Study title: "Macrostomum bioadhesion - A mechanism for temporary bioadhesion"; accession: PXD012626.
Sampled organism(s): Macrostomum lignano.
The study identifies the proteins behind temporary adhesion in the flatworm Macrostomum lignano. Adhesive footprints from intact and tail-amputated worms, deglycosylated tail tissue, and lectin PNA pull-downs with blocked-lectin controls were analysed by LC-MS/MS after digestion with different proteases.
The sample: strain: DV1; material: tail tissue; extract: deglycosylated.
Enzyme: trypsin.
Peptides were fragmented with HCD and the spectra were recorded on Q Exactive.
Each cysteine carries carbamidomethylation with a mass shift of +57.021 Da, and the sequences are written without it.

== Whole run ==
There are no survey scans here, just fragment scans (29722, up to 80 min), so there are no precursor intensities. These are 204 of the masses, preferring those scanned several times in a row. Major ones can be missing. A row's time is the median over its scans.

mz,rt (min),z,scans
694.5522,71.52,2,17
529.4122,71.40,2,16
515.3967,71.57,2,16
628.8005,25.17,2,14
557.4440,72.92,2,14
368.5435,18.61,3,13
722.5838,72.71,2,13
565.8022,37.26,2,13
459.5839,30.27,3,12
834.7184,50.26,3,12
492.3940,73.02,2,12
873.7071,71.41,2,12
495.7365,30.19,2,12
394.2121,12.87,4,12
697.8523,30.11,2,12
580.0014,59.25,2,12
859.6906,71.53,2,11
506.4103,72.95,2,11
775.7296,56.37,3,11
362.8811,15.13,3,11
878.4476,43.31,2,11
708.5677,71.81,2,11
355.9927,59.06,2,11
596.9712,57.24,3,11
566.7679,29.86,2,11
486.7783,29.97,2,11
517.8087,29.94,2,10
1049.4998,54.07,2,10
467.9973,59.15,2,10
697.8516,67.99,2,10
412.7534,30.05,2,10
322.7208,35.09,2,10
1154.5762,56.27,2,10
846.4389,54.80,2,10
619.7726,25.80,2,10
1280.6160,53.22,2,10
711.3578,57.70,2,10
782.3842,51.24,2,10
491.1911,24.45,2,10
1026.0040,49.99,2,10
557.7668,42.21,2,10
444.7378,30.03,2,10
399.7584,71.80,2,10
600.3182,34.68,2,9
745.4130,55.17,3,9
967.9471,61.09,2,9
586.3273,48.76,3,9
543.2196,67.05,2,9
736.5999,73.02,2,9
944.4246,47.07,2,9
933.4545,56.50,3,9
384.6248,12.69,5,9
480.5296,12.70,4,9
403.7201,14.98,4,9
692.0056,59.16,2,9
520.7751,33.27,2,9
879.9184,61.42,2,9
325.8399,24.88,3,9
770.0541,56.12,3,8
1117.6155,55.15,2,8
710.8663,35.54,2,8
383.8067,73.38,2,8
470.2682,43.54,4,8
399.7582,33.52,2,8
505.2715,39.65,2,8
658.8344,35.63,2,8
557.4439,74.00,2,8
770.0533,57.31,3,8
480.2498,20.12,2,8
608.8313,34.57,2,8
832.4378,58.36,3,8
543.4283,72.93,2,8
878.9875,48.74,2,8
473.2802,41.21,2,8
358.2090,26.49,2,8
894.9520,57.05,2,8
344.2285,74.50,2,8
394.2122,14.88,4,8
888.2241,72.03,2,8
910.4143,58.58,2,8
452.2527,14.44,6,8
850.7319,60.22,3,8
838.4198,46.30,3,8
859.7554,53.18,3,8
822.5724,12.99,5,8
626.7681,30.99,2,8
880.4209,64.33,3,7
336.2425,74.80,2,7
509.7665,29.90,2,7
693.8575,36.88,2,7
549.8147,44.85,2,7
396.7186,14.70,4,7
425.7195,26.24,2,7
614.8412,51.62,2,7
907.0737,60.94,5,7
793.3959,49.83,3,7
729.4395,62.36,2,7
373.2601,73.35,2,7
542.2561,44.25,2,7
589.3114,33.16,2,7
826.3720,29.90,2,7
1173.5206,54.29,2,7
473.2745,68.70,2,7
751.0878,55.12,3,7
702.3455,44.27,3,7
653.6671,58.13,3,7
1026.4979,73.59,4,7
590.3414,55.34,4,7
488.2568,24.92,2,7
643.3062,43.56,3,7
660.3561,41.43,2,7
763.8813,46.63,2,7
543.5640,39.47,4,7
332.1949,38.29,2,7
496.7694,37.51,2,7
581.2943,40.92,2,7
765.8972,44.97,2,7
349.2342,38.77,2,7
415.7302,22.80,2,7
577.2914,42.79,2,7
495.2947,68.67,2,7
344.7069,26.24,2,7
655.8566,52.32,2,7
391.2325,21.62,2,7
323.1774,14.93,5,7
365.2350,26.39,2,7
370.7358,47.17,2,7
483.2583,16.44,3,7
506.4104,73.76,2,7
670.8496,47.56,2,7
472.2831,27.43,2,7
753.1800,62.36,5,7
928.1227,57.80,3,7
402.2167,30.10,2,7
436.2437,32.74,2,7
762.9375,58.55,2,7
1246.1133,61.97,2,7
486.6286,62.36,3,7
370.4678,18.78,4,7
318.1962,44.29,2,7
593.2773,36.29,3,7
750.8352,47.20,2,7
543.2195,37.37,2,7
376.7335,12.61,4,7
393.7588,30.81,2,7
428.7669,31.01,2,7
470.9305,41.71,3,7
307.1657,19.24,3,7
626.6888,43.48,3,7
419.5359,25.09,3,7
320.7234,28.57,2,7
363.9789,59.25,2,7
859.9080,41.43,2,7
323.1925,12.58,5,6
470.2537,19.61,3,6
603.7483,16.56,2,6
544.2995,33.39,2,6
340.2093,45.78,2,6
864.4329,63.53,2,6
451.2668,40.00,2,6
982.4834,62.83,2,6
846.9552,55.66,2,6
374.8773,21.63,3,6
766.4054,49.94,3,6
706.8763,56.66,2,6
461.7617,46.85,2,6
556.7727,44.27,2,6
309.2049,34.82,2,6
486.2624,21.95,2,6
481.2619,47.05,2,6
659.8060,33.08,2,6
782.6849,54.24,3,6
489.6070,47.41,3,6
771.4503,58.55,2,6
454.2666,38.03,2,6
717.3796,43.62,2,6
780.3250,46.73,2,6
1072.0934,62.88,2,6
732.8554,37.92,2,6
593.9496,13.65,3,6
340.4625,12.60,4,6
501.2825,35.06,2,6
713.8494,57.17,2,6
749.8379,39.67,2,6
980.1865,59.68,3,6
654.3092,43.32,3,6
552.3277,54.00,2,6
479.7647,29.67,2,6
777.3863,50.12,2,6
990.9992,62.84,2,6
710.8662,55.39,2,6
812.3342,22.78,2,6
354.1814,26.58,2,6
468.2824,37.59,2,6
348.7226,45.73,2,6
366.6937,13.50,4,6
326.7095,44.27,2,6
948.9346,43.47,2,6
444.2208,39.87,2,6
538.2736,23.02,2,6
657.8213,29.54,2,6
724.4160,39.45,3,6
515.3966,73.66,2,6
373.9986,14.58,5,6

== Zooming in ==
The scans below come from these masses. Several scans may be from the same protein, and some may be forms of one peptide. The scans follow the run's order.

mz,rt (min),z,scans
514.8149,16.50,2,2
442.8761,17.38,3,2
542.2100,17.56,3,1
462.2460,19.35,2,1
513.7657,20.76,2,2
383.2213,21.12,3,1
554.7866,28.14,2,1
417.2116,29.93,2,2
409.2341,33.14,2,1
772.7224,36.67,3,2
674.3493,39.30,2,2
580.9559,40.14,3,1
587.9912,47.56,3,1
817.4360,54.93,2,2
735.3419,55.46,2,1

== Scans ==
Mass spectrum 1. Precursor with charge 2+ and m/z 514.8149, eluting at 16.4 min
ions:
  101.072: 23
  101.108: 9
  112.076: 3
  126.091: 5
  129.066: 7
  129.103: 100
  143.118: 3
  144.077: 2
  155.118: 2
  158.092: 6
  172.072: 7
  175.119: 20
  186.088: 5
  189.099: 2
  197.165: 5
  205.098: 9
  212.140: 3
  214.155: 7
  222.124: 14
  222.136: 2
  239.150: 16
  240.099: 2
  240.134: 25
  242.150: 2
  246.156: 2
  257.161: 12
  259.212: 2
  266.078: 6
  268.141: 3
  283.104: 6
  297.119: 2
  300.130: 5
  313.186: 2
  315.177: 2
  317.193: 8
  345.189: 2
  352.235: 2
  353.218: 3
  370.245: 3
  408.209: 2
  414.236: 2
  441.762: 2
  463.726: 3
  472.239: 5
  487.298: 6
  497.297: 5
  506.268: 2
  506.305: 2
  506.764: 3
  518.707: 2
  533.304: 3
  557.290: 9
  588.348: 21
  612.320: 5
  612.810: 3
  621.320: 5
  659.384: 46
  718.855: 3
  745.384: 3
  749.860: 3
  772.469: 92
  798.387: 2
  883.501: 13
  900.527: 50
Proposed sequence: KQIKQQQK, probability 0.90
Annotated peaks:
101.072  Q immonium
101.108  a1
129.103  y1-H2O
214.155  internal QI-CO
239.150  b2-H2O
240.134  b2-NH3
242.150  internal QI
257.161  b2
352.235  b3-H2O
353.218  b3-NH3
370.245  b3
441.762  b7++
506.305  parent-NH3++
659.384  y5
772.469  y6
883.501  y7-NH3
900.527  y7

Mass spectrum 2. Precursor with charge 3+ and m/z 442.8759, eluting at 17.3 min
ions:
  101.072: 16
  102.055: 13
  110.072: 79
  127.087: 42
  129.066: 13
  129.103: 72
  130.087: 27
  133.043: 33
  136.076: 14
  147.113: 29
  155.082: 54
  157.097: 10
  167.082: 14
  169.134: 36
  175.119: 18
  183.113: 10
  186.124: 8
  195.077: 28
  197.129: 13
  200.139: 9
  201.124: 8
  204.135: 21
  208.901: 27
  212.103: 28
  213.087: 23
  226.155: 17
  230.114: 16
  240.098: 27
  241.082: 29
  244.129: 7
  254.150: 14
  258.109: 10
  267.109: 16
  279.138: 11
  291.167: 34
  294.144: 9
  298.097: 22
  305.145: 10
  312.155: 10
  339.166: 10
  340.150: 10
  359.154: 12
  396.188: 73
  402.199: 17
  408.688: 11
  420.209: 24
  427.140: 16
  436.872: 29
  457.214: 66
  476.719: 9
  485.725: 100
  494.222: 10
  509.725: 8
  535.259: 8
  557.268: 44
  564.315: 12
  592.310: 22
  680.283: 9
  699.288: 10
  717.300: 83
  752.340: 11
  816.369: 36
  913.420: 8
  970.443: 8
Proposed sequence: QEVGPVCHESGK, probability 0.99
Annotated peaks:
101.072  a1
102.055  E immonium
110.072  H immonium
127.087  internal GP-CO
129.103  y1-H2O
130.087  y1-NH3
133.043  C(cam) immonium
147.113  y1
155.082  internal GP
157.097  internal VG
169.134  internal PV-CO
186.124  y2-H2O
197.129  internal PV
204.135  y2
230.114  a2
240.098  b2-H2O
241.082  b2-NH3
254.150  internal VGP
258.109  b2
267.109  internal HE
279.138  y5++
291.167  y3
298.097  internal CH
339.166  b3-H2O
340.150  b3-NH3
359.154  y6++
396.188  b4-H2O
402.199  y4-H2O
408.688  y7++
420.209  y4
427.140  internal CHE
436.872  parent-H2O+++
457.214  y8++
476.719  y9-H2O++
485.725  y9++
494.222  b5-NH3
509.725  b9-H2O++
535.259  y10++
557.268  y5
592.310  b6-H2O
699.288  y6-H2O
717.300  y6
752.340  b7-H2O
816.369  y7
913.420  y8
970.443  y9

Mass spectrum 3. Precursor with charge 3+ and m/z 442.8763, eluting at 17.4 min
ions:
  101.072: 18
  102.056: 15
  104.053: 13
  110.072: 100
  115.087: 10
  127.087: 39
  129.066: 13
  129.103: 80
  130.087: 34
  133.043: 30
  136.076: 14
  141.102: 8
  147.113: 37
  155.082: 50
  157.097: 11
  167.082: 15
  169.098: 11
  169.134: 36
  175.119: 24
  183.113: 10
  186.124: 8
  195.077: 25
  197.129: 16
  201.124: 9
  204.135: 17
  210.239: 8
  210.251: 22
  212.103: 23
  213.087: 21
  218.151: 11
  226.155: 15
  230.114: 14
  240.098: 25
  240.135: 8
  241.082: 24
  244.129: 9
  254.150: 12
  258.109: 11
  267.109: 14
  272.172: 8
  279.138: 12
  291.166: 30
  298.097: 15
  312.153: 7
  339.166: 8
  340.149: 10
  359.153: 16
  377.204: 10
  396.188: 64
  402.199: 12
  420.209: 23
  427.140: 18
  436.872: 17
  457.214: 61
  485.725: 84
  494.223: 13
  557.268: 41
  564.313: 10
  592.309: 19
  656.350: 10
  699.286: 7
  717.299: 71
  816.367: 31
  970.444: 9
The same precursor as scan 2 and at about the same time. Shared peaks include scan 2's y5, y5++, y6, y6++, y7, y8++, y9 and y9++.
Proposed sequence: QEVGPVCHESGK, probability 0.99
Annotated peaks:
101.072  a1
102.056  E immonium
110.072  H immonium
127.087  internal GP-CO
129.103  y1-H2O
130.087  y1-NH3
133.043  C(cam) immonium
147.113  y1
155.082  internal GP
157.097  internal VG
169.134  internal PV-CO
186.124  y2-H2O
197.129  internal PV
204.135  y2
230.114  a2
240.098  b2-H2O
241.082  b2-NH3
254.150  internal VGP
258.109  b2
267.109  internal HE
279.138  y5++
291.166  y3
298.097  internal CH
339.166  b3-H2O
340.149  b3-NH3
359.153  y6++
396.188  b4-H2O
402.199  y4-H2O
420.209  y4
427.140  internal CHE
436.872  parent-H2O+++
457.214  y8++
485.725  y9++
494.223  b5-NH3
557.268  y5
592.309  b6-H2O
699.286  y6-H2O
717.299  y6
816.367  y7
970.444  y9

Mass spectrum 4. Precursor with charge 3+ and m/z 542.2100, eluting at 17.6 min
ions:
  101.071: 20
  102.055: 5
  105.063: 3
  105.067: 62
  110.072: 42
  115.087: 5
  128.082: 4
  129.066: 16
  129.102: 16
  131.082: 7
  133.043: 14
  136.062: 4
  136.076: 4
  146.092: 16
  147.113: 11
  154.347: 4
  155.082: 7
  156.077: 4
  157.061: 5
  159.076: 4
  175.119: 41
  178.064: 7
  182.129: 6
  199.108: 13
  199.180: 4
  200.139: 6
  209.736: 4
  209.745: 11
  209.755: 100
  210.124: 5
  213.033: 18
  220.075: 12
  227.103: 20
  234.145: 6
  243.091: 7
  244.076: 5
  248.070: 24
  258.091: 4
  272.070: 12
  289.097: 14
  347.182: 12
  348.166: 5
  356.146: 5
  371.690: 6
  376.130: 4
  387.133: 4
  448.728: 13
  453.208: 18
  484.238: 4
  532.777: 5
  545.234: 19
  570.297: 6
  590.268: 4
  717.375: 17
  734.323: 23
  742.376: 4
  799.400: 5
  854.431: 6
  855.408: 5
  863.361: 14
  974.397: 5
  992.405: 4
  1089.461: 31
Proposed sequence: SCQCPEEGSHYDR, probability 0.99
Annotated peaks:
101.071  Q immonium
102.055  E immonium
110.072  H immonium
133.043  C(cam) immonium
136.076  Y immonium
175.119  y1
220.075  a2
248.070  b2
356.146  internal PEE
376.130  b3
387.133  internal CPE
453.208  y3
545.234  y9++
590.268  y4
734.323  y6
863.361  y7
974.397  y8-H2O
992.405  y8
1089.461  y9

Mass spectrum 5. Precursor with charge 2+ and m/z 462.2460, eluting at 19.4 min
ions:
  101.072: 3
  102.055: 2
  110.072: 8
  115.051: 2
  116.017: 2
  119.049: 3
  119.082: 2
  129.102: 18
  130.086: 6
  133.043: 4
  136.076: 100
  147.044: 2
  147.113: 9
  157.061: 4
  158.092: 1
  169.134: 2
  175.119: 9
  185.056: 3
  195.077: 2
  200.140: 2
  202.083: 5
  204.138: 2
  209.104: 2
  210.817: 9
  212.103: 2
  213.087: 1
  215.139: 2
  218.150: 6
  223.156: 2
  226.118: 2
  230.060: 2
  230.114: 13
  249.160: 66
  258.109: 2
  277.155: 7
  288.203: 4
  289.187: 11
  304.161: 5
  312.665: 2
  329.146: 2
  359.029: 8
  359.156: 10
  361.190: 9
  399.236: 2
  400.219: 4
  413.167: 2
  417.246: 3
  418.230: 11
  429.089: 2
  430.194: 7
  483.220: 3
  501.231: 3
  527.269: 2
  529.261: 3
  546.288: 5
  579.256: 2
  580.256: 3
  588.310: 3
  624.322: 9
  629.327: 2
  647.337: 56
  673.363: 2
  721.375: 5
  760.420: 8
Proposed sequence: YITQEAAK, probability 0.99
Annotated peaks:
101.072  Q immonium
102.055  E immonium
129.102  y1-H2O
130.086  y1-NH3
136.076  Y immonium
147.113  y1
200.140  y2-H2O
212.103  internal TQ-H2O
215.139  internal IT
218.150  y2
230.114  internal TQ
249.160  a2
258.109  internal QE
277.155  b2
289.187  y3
329.146  internal QEA
359.156  internal TQE
400.219  y4-H2O
418.230  y4
430.194  internal TQEA
529.261  y5-NH3
546.288  y5
629.327  y6-H2O
647.337  y6
760.420  y7

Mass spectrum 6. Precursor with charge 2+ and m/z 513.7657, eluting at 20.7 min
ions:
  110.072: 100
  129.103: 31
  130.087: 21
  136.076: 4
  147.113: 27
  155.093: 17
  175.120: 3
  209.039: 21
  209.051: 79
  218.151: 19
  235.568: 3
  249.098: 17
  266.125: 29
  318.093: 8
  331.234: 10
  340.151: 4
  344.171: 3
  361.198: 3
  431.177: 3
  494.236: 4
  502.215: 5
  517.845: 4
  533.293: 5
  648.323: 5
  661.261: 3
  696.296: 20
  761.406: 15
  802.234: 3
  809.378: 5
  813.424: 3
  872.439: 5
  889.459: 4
Proposed sequence: HQLDSDLAK, probability 0.99
Annotated peaks:
110.072  H immonium
129.103  y1-H2O
130.087  y1-NH3
147.113  y1
218.151  y2
249.098  b2-NH3
266.125  b2
318.093  internal DSD
331.234  y3
361.198  b3-H2O
431.177  internal LDSD
494.236  b4
533.293  y5
648.323  y6
696.296  b6
761.406  y7
809.378  b7
872.439  y8-NH3
889.459  y8

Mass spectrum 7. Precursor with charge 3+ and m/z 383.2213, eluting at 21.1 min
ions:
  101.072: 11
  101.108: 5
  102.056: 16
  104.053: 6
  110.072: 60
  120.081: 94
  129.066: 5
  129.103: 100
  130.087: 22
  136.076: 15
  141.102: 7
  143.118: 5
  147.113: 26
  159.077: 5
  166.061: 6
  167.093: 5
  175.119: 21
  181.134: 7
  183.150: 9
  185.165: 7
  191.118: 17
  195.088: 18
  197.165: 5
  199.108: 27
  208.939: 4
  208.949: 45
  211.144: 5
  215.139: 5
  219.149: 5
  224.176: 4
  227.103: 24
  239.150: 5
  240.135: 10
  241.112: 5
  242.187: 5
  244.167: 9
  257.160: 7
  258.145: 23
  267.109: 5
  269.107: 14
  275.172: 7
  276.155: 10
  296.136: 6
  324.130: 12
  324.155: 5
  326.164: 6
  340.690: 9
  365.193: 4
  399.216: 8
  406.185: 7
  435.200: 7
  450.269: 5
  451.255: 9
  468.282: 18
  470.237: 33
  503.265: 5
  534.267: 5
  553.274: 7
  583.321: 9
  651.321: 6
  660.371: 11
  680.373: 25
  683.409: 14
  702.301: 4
Proposed sequence: KLPEPIGHEK, probability 0.99
Annotated peaks:
101.108  a1
102.056  E immonium
110.072  H immonium
129.103  y1-H2O
130.087  y1-NH3
147.113  y1
224.176  b2-H2O
242.187  b2
258.145  y2-H2O
276.155  y2
324.130  internal GHE
324.155  internal PEP
340.690  y6++
450.269  b4-H2O
451.255  b4-NH3
468.282  b4
470.237  y4
534.267  internal PIGHE
583.321  y5
680.373  y6

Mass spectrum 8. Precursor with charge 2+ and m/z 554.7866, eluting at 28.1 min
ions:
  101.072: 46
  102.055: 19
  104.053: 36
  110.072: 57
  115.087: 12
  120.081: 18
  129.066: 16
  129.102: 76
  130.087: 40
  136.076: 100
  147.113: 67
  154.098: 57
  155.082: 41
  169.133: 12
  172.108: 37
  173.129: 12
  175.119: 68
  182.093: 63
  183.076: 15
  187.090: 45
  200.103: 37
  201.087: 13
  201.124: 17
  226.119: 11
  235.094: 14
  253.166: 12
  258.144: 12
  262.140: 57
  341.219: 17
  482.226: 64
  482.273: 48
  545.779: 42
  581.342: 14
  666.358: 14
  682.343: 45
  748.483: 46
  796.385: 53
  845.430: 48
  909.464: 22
Proposed sequence: QAINSLGYDK, probability 0.99
Annotated peaks:
101.072  a1
129.102  y1-H2O
130.087  y1-NH3
136.076  Y immonium
147.113  y1
172.108  a2
173.129  internal SL-CO
182.093  b2-H2O
183.076  b2-NH3
200.103  b2
201.124  internal SL
258.144  internal SLG
262.140  y2
482.226  y4
545.779  parent-H2O++
666.358  b7-H2O
682.343  y6
796.385  y7
909.464  y8

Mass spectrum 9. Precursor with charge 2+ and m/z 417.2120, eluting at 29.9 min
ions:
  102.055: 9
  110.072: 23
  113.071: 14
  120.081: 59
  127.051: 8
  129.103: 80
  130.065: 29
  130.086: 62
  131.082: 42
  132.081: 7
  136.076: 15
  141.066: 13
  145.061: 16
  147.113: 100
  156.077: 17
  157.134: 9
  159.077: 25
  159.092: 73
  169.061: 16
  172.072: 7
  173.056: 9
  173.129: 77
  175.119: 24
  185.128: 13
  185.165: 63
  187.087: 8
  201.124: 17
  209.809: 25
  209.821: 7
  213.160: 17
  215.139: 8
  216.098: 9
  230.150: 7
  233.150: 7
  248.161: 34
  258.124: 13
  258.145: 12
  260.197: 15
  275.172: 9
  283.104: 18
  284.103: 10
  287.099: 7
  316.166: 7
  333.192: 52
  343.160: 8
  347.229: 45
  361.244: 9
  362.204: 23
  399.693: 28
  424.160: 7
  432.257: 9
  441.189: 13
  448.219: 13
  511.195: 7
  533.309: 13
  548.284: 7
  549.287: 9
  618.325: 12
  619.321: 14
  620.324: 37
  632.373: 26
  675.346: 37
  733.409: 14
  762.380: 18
Proposed sequence: DGNWITK, probability 0.45
Annotated peaks:
129.103  y1-H2O
130.086  y1-NH3
145.061  a2
147.113  y1
159.092  W immonium
173.056  b2
230.150  y2-H2O
248.161  y2
287.099  b3
361.244  y3

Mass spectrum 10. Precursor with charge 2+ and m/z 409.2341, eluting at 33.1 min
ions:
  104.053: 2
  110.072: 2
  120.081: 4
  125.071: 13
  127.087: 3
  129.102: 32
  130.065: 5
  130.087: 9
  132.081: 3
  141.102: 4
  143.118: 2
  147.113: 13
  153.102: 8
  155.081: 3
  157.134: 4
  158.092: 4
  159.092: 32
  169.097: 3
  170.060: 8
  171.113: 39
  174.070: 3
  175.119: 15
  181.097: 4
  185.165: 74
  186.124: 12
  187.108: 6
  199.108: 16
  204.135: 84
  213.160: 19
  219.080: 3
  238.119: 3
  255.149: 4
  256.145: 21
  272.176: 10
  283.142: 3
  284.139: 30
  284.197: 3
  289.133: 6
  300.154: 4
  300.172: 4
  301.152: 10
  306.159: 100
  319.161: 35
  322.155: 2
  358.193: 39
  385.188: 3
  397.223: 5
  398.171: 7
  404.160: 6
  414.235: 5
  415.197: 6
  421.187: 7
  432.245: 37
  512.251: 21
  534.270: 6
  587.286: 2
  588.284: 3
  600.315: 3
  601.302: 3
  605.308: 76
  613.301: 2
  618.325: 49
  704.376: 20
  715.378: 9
Proposed sequence: IVAIDMR, probability 0.99
Annotated peaks:
104.053  M immonium
158.092  y1-NH3
175.119  y1
185.165  a2
213.160  b2
284.197  b3
289.133  y2-NH3
300.154  internal AID
306.159  y2
404.160  y3-NH3
421.187  y3
534.270  y4
588.284  y5-NH3
605.308  y5
704.376  y6
Looks chimeric with: TPWLDGK (2+), giving y1 147.113, b2 199.108, y2 204.135, y3 319.161, b3 385.188, y4 432.245, b5 613.301, y5 618.325, y6 715.378

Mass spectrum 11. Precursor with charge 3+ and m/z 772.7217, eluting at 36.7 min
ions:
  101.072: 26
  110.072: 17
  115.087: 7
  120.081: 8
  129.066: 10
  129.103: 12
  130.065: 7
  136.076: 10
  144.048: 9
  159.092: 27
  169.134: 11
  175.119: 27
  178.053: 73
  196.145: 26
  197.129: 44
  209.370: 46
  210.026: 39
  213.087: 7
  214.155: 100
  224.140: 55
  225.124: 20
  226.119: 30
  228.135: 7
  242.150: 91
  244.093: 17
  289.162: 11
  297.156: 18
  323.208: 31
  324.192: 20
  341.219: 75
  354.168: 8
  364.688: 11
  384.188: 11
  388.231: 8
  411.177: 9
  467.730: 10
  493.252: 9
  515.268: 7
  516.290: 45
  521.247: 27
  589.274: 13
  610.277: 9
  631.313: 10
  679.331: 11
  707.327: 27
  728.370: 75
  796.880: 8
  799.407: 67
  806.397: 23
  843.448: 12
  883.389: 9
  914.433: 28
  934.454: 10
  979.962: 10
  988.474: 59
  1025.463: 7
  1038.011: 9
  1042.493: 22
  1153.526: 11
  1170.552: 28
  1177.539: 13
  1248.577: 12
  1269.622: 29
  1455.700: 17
Proposed sequence: QLVPQASHWVQQDAPDQVNR, probability 0.99
Annotated peaks:
101.072  a1
110.072  H immonium
159.092  W immonium
169.134  internal VP-CO
175.119  y1
197.129  internal VP
213.087  internal PD
214.155  a2
224.140  b2-H2O
225.124  b2-NH3
226.119  internal PQ
228.135  internal VQ
242.150  b2
244.093  internal QD
289.162  y2
297.156  internal PQA
323.208  b3-H2O
324.192  b3-NH3
341.219  b3
364.688  y6++
384.188  internal PQAS
388.231  y3
411.177  internal SHW
515.268  b9-H2O++
516.290  y4
521.247  internal PQASH
631.313  y5
707.327  internal PQASHW
728.370  y6
796.880  y13++
799.407  y7
843.448  b8-H2O
914.433  y8
979.962  y17-NH3++
988.474  y17++
1025.463  y9-NH3
1038.011  y18++
1042.493  y9
1153.526  y10-NH3
1170.552  y10
1269.622  y11
1455.700  y12

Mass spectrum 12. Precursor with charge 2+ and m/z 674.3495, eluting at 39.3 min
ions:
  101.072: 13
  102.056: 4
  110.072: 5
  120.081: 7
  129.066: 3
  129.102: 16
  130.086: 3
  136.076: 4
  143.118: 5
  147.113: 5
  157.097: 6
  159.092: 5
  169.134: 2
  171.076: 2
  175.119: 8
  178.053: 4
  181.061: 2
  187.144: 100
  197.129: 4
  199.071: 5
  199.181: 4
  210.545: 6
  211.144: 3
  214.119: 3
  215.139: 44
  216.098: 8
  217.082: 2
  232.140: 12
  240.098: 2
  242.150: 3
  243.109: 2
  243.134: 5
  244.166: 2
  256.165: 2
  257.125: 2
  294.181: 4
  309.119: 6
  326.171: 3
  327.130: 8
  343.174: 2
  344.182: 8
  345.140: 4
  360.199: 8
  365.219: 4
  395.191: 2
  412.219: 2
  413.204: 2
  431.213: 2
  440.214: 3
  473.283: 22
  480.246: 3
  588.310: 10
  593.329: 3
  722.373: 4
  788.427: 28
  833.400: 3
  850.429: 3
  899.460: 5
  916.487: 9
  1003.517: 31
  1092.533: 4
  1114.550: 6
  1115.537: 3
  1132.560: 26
Proposed sequence: GVVNQQELDAFK, probability 0.90
Annotated peaks:
101.072  Q immonium
102.056  E immonium
120.081  F immonium
129.102  a2
130.086  y1-NH3
147.113  y1
157.097  b2
256.165  b3
294.181  y2
365.219  y3
480.246  y4
593.329  y5
722.373  y6
833.400  y7-NH3
850.429  y7
1092.533  y9
Looks chimeric with: TLESQLSDLQGR (2+), giving y1 175.119, b2 215.139, y2 232.140, b3 344.182, y3 360.199, b4 431.213, y4 473.283, y5 588.310, y7 788.427, y8 916.487, y9 1003.517, y10 1132.560

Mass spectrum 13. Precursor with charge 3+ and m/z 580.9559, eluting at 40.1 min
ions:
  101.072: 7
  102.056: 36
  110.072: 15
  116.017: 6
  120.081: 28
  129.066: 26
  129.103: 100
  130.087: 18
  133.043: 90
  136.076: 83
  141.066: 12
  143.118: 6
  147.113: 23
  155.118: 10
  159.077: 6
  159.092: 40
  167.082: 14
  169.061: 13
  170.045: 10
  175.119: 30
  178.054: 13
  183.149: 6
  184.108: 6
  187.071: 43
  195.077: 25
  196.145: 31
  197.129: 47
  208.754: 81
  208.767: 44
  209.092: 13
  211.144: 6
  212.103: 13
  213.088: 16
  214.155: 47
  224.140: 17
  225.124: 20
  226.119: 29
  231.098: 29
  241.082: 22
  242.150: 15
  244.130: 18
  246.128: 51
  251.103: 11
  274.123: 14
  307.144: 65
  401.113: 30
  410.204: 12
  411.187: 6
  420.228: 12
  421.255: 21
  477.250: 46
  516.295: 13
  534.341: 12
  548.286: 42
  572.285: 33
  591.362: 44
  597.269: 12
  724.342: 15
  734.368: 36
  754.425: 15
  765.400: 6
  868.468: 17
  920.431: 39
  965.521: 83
Proposed sequence: EECIDKPNYGLFVR at M+1, probability 0.99
Annotated peaks:
102.056  a1
120.081  F immonium
133.043  C(cam) immonium
136.076  Y immonium
175.119  y1
231.098  a2
241.082  b2-H2O
401.113  b3-H2O
421.255  y3
534.341  y4
591.362  y5
754.425  y6
868.468  y7
965.521  y8

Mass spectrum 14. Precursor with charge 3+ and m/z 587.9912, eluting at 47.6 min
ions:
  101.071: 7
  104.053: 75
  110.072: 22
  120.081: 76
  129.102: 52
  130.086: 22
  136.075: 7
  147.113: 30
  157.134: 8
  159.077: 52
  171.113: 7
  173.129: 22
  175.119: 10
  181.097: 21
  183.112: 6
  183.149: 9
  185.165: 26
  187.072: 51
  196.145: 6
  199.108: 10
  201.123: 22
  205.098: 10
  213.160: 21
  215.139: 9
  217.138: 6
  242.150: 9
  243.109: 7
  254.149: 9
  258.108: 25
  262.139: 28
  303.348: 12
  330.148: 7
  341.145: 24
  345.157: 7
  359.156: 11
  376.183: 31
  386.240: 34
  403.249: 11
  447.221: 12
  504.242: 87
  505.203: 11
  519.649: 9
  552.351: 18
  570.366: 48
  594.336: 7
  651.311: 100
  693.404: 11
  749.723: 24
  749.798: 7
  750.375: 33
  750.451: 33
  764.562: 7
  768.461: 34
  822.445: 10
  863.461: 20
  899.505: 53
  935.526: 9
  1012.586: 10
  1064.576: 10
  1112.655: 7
Proposed sequence: KQLTVPTMLVFGANDK, probability 0.99
Annotated peaks:
101.071  Q immonium
104.053  M immonium
120.081  F immonium
129.102  y1-H2O
130.086  y1-NH3
147.113  y1
171.113  internal PT-CO
173.129  internal TV-CO
181.097  internal PT-H2O
183.112  internal TV-H2O
185.165  internal LV-CO
199.108  internal PT
201.123  internal TV
205.098  internal FG
213.160  internal LV
215.139  internal LT
242.150  internal QL
243.109  internal GAN
262.139  y2
330.148  internal PTM
359.156  y3-NH3
376.183  y3
447.221  y4
504.242  y5
552.351  b5-H2O
570.366  b5
651.311  y6
750.375  y7
750.451  b7-H2O
768.461  b7
863.461  y8
899.505  b8
1012.586  b9

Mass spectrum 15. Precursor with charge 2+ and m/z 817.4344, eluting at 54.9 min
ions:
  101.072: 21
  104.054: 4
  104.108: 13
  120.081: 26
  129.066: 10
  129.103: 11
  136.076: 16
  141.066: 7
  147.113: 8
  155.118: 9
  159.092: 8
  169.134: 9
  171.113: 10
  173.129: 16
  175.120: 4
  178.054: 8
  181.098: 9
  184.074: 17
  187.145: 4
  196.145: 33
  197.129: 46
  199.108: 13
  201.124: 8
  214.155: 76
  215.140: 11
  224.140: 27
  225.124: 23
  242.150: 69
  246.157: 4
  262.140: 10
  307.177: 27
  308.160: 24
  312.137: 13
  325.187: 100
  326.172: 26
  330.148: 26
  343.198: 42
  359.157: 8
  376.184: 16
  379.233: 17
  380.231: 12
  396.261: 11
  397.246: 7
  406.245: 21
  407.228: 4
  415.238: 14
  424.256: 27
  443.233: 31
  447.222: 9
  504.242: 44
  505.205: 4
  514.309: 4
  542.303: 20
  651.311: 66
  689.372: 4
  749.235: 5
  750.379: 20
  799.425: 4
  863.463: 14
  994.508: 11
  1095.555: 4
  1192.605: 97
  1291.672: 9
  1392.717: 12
Against scan 14, the neutral mass is about 128.10 Da lighter. Recurring here: scan 14's y1, y2, y3, y4, y5, y6, y7 and y8.
Proposed sequence: QLTVPTMLVFGANDK, probability 0.99
Annotated peaks:
101.072  a1
104.054  M immonium
120.081  F immonium
129.066  internal GA
129.103  y1-H2O
147.113  y1
169.134  internal VP-CO
171.113  internal PT-CO
173.129  internal TV-CO
181.098  internal PT-H2O
187.145  internal LT-CO
197.129  internal VP
199.108  internal PT
201.124  internal TV
214.155  a2
215.140  internal LT
224.140  b2-H2O
225.124  b2-NH3
242.150  b2
262.140  y2
312.137  internal PTM-H2O
325.187  b3-H2O
326.172  b3-NH3
330.148  internal PTM
343.198  b3
359.157  y3-NH3
376.184  y3
424.256  b4-H2O
443.233  internal PTML
447.222  y4
504.242  y5
542.303  internal PTMLV
651.311  y6
689.372  internal PTMLVF
750.379  y7
863.463  y8
994.508  y9
1095.555  y10
1192.605  y11
1291.672  y12
1392.717  y13

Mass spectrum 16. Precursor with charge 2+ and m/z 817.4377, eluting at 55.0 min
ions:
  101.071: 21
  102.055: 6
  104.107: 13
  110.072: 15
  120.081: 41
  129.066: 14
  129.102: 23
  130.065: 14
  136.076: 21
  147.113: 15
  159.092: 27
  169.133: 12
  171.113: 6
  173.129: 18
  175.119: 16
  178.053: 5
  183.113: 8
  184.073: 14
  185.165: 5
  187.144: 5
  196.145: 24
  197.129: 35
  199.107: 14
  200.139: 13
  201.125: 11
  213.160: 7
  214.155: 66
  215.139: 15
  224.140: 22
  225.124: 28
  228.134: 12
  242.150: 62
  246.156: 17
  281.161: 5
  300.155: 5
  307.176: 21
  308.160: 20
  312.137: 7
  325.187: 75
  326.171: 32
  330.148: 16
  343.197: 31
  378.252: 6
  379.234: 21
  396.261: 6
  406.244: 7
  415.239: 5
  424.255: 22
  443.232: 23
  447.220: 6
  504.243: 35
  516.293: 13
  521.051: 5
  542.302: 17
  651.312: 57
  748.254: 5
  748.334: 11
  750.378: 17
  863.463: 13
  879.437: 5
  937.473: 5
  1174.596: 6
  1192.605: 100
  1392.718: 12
Same precursor as scan 15 and at about the same time. Shared peaks include that scan's y1, y4, y5, y6, y7, y8, y11 and y13.
Proposed sequence: QLTVPTMLVFGANDK, probability 0.99
Annotated peaks:
101.071  a1
120.081  F immonium
129.066  internal GA
129.102  y1-H2O
147.113  y1
169.133  internal VP-CO
171.113  internal PT-CO
173.129  internal TV-CO
183.113  internal TV-H2O
185.165  internal LV-CO
187.144  internal LT-CO
197.129  internal VP
199.107  internal PT
201.125  internal TV
213.160  internal LV
214.155  a2
215.139  internal LT
224.140  b2-H2O
225.124  b2-NH3
242.150  b2
312.137  internal PTM-H2O
325.187  b3-H2O
326.171  b3-NH3
330.148  internal PTM
343.197  b3
424.255  b4-H2O
443.232  internal PTML
447.220  y4
504.243  y5
542.302  internal PTMLV
651.312  y6
750.378  y7
863.463  y8
1174.596  y11-H2O
1192.605  y11
1392.718  y13

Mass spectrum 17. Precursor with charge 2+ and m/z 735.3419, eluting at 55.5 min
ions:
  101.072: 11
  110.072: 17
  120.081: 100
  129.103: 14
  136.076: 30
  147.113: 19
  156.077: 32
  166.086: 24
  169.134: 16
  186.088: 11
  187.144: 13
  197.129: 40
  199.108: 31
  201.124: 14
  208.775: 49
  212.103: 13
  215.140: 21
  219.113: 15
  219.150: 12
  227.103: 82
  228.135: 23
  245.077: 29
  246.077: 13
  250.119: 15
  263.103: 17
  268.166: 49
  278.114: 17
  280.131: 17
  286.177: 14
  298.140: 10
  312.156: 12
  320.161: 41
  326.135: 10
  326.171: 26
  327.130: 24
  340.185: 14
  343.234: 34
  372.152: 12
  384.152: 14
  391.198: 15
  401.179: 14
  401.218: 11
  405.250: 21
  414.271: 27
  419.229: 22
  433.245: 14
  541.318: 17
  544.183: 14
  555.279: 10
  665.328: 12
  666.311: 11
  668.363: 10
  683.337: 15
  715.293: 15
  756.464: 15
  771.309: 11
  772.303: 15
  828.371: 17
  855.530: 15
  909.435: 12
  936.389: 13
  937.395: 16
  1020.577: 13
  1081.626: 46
Proposed sequence: EDVGQLLDDLSEH, probability 0.90
Annotated peaks:
101.072  Q immonium
110.072  H immonium
156.077  y1
245.077  b2
326.135  b3-H2O
372.152  y3
715.293  y6
828.371  y7

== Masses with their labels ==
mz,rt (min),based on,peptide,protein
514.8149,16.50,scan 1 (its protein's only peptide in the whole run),KQIKQQQK,Chromo domain-containing protein (A0A267H248) (rests on one peptide)
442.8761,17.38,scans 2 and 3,QEVGPVCHESGK,VWFD domain-containing protein (A0A267H9D8)
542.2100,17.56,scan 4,SCQCPEEGSHYDR,VWFD domain-containing protein (A0A267H9D8)
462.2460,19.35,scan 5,YITQEAAK,Uncharacterized protein (A0A267GKU4)
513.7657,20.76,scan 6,HQLDSDLAK,Uncharacterized protein (A0A267GKU4)
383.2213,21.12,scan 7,KLPEPIGHEK,VWFD domain-containing protein (A0A267H9D8)
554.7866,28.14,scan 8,QAINSLGYDK,Uncharacterized protein (A0A267GKU4)
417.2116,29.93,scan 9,DGNWITK (only a guess),"VWFD domain-containing protein (A0A267H9D8), if the peptide is right"
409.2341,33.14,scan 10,IVAIDMR,Uncharacterized protein (A0A267GKU4)
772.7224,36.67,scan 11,QLVPQASHWVQQDAPDQVNR,Uncharacterized protein (A0A267GKU4)
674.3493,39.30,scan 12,GVVNQQELDAFK,Uncharacterized protein (A0A267GKU4)
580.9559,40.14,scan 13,EECIDKPNYGLFVR at M+1,VWFD domain-containing protein (A0A267H9D8)
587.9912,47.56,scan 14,KQLTVPTMLVFGANDK,Uncharacterized protein (A0A267GKU4)
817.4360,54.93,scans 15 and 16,QLTVPTMLVFGANDK,Uncharacterized protein (A0A267GKU4)
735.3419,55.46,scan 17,EDVGQLLDDLSEH,a variant or close relative of Uncharacterized protein (A0A267GKU4)

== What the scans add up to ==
- Scans 2, 3, 4, 7 and 13: 4 peptides of VWFD domain-containing protein (BOX15_Mlig026472g1, A0A267H9D8). These scans cover residues 496-508, 877-890, 1045-1056 and 1751-1760 of its 3797 residues. Scan 9 may belong here too.
- Scans 5, 6, 8, 10, 11, 12, 14, 15, 16 and 17: 9 peptides of Uncharacterized protein (BOX15_Mlig013242g1, A0A267GKU4) or of its close relatives.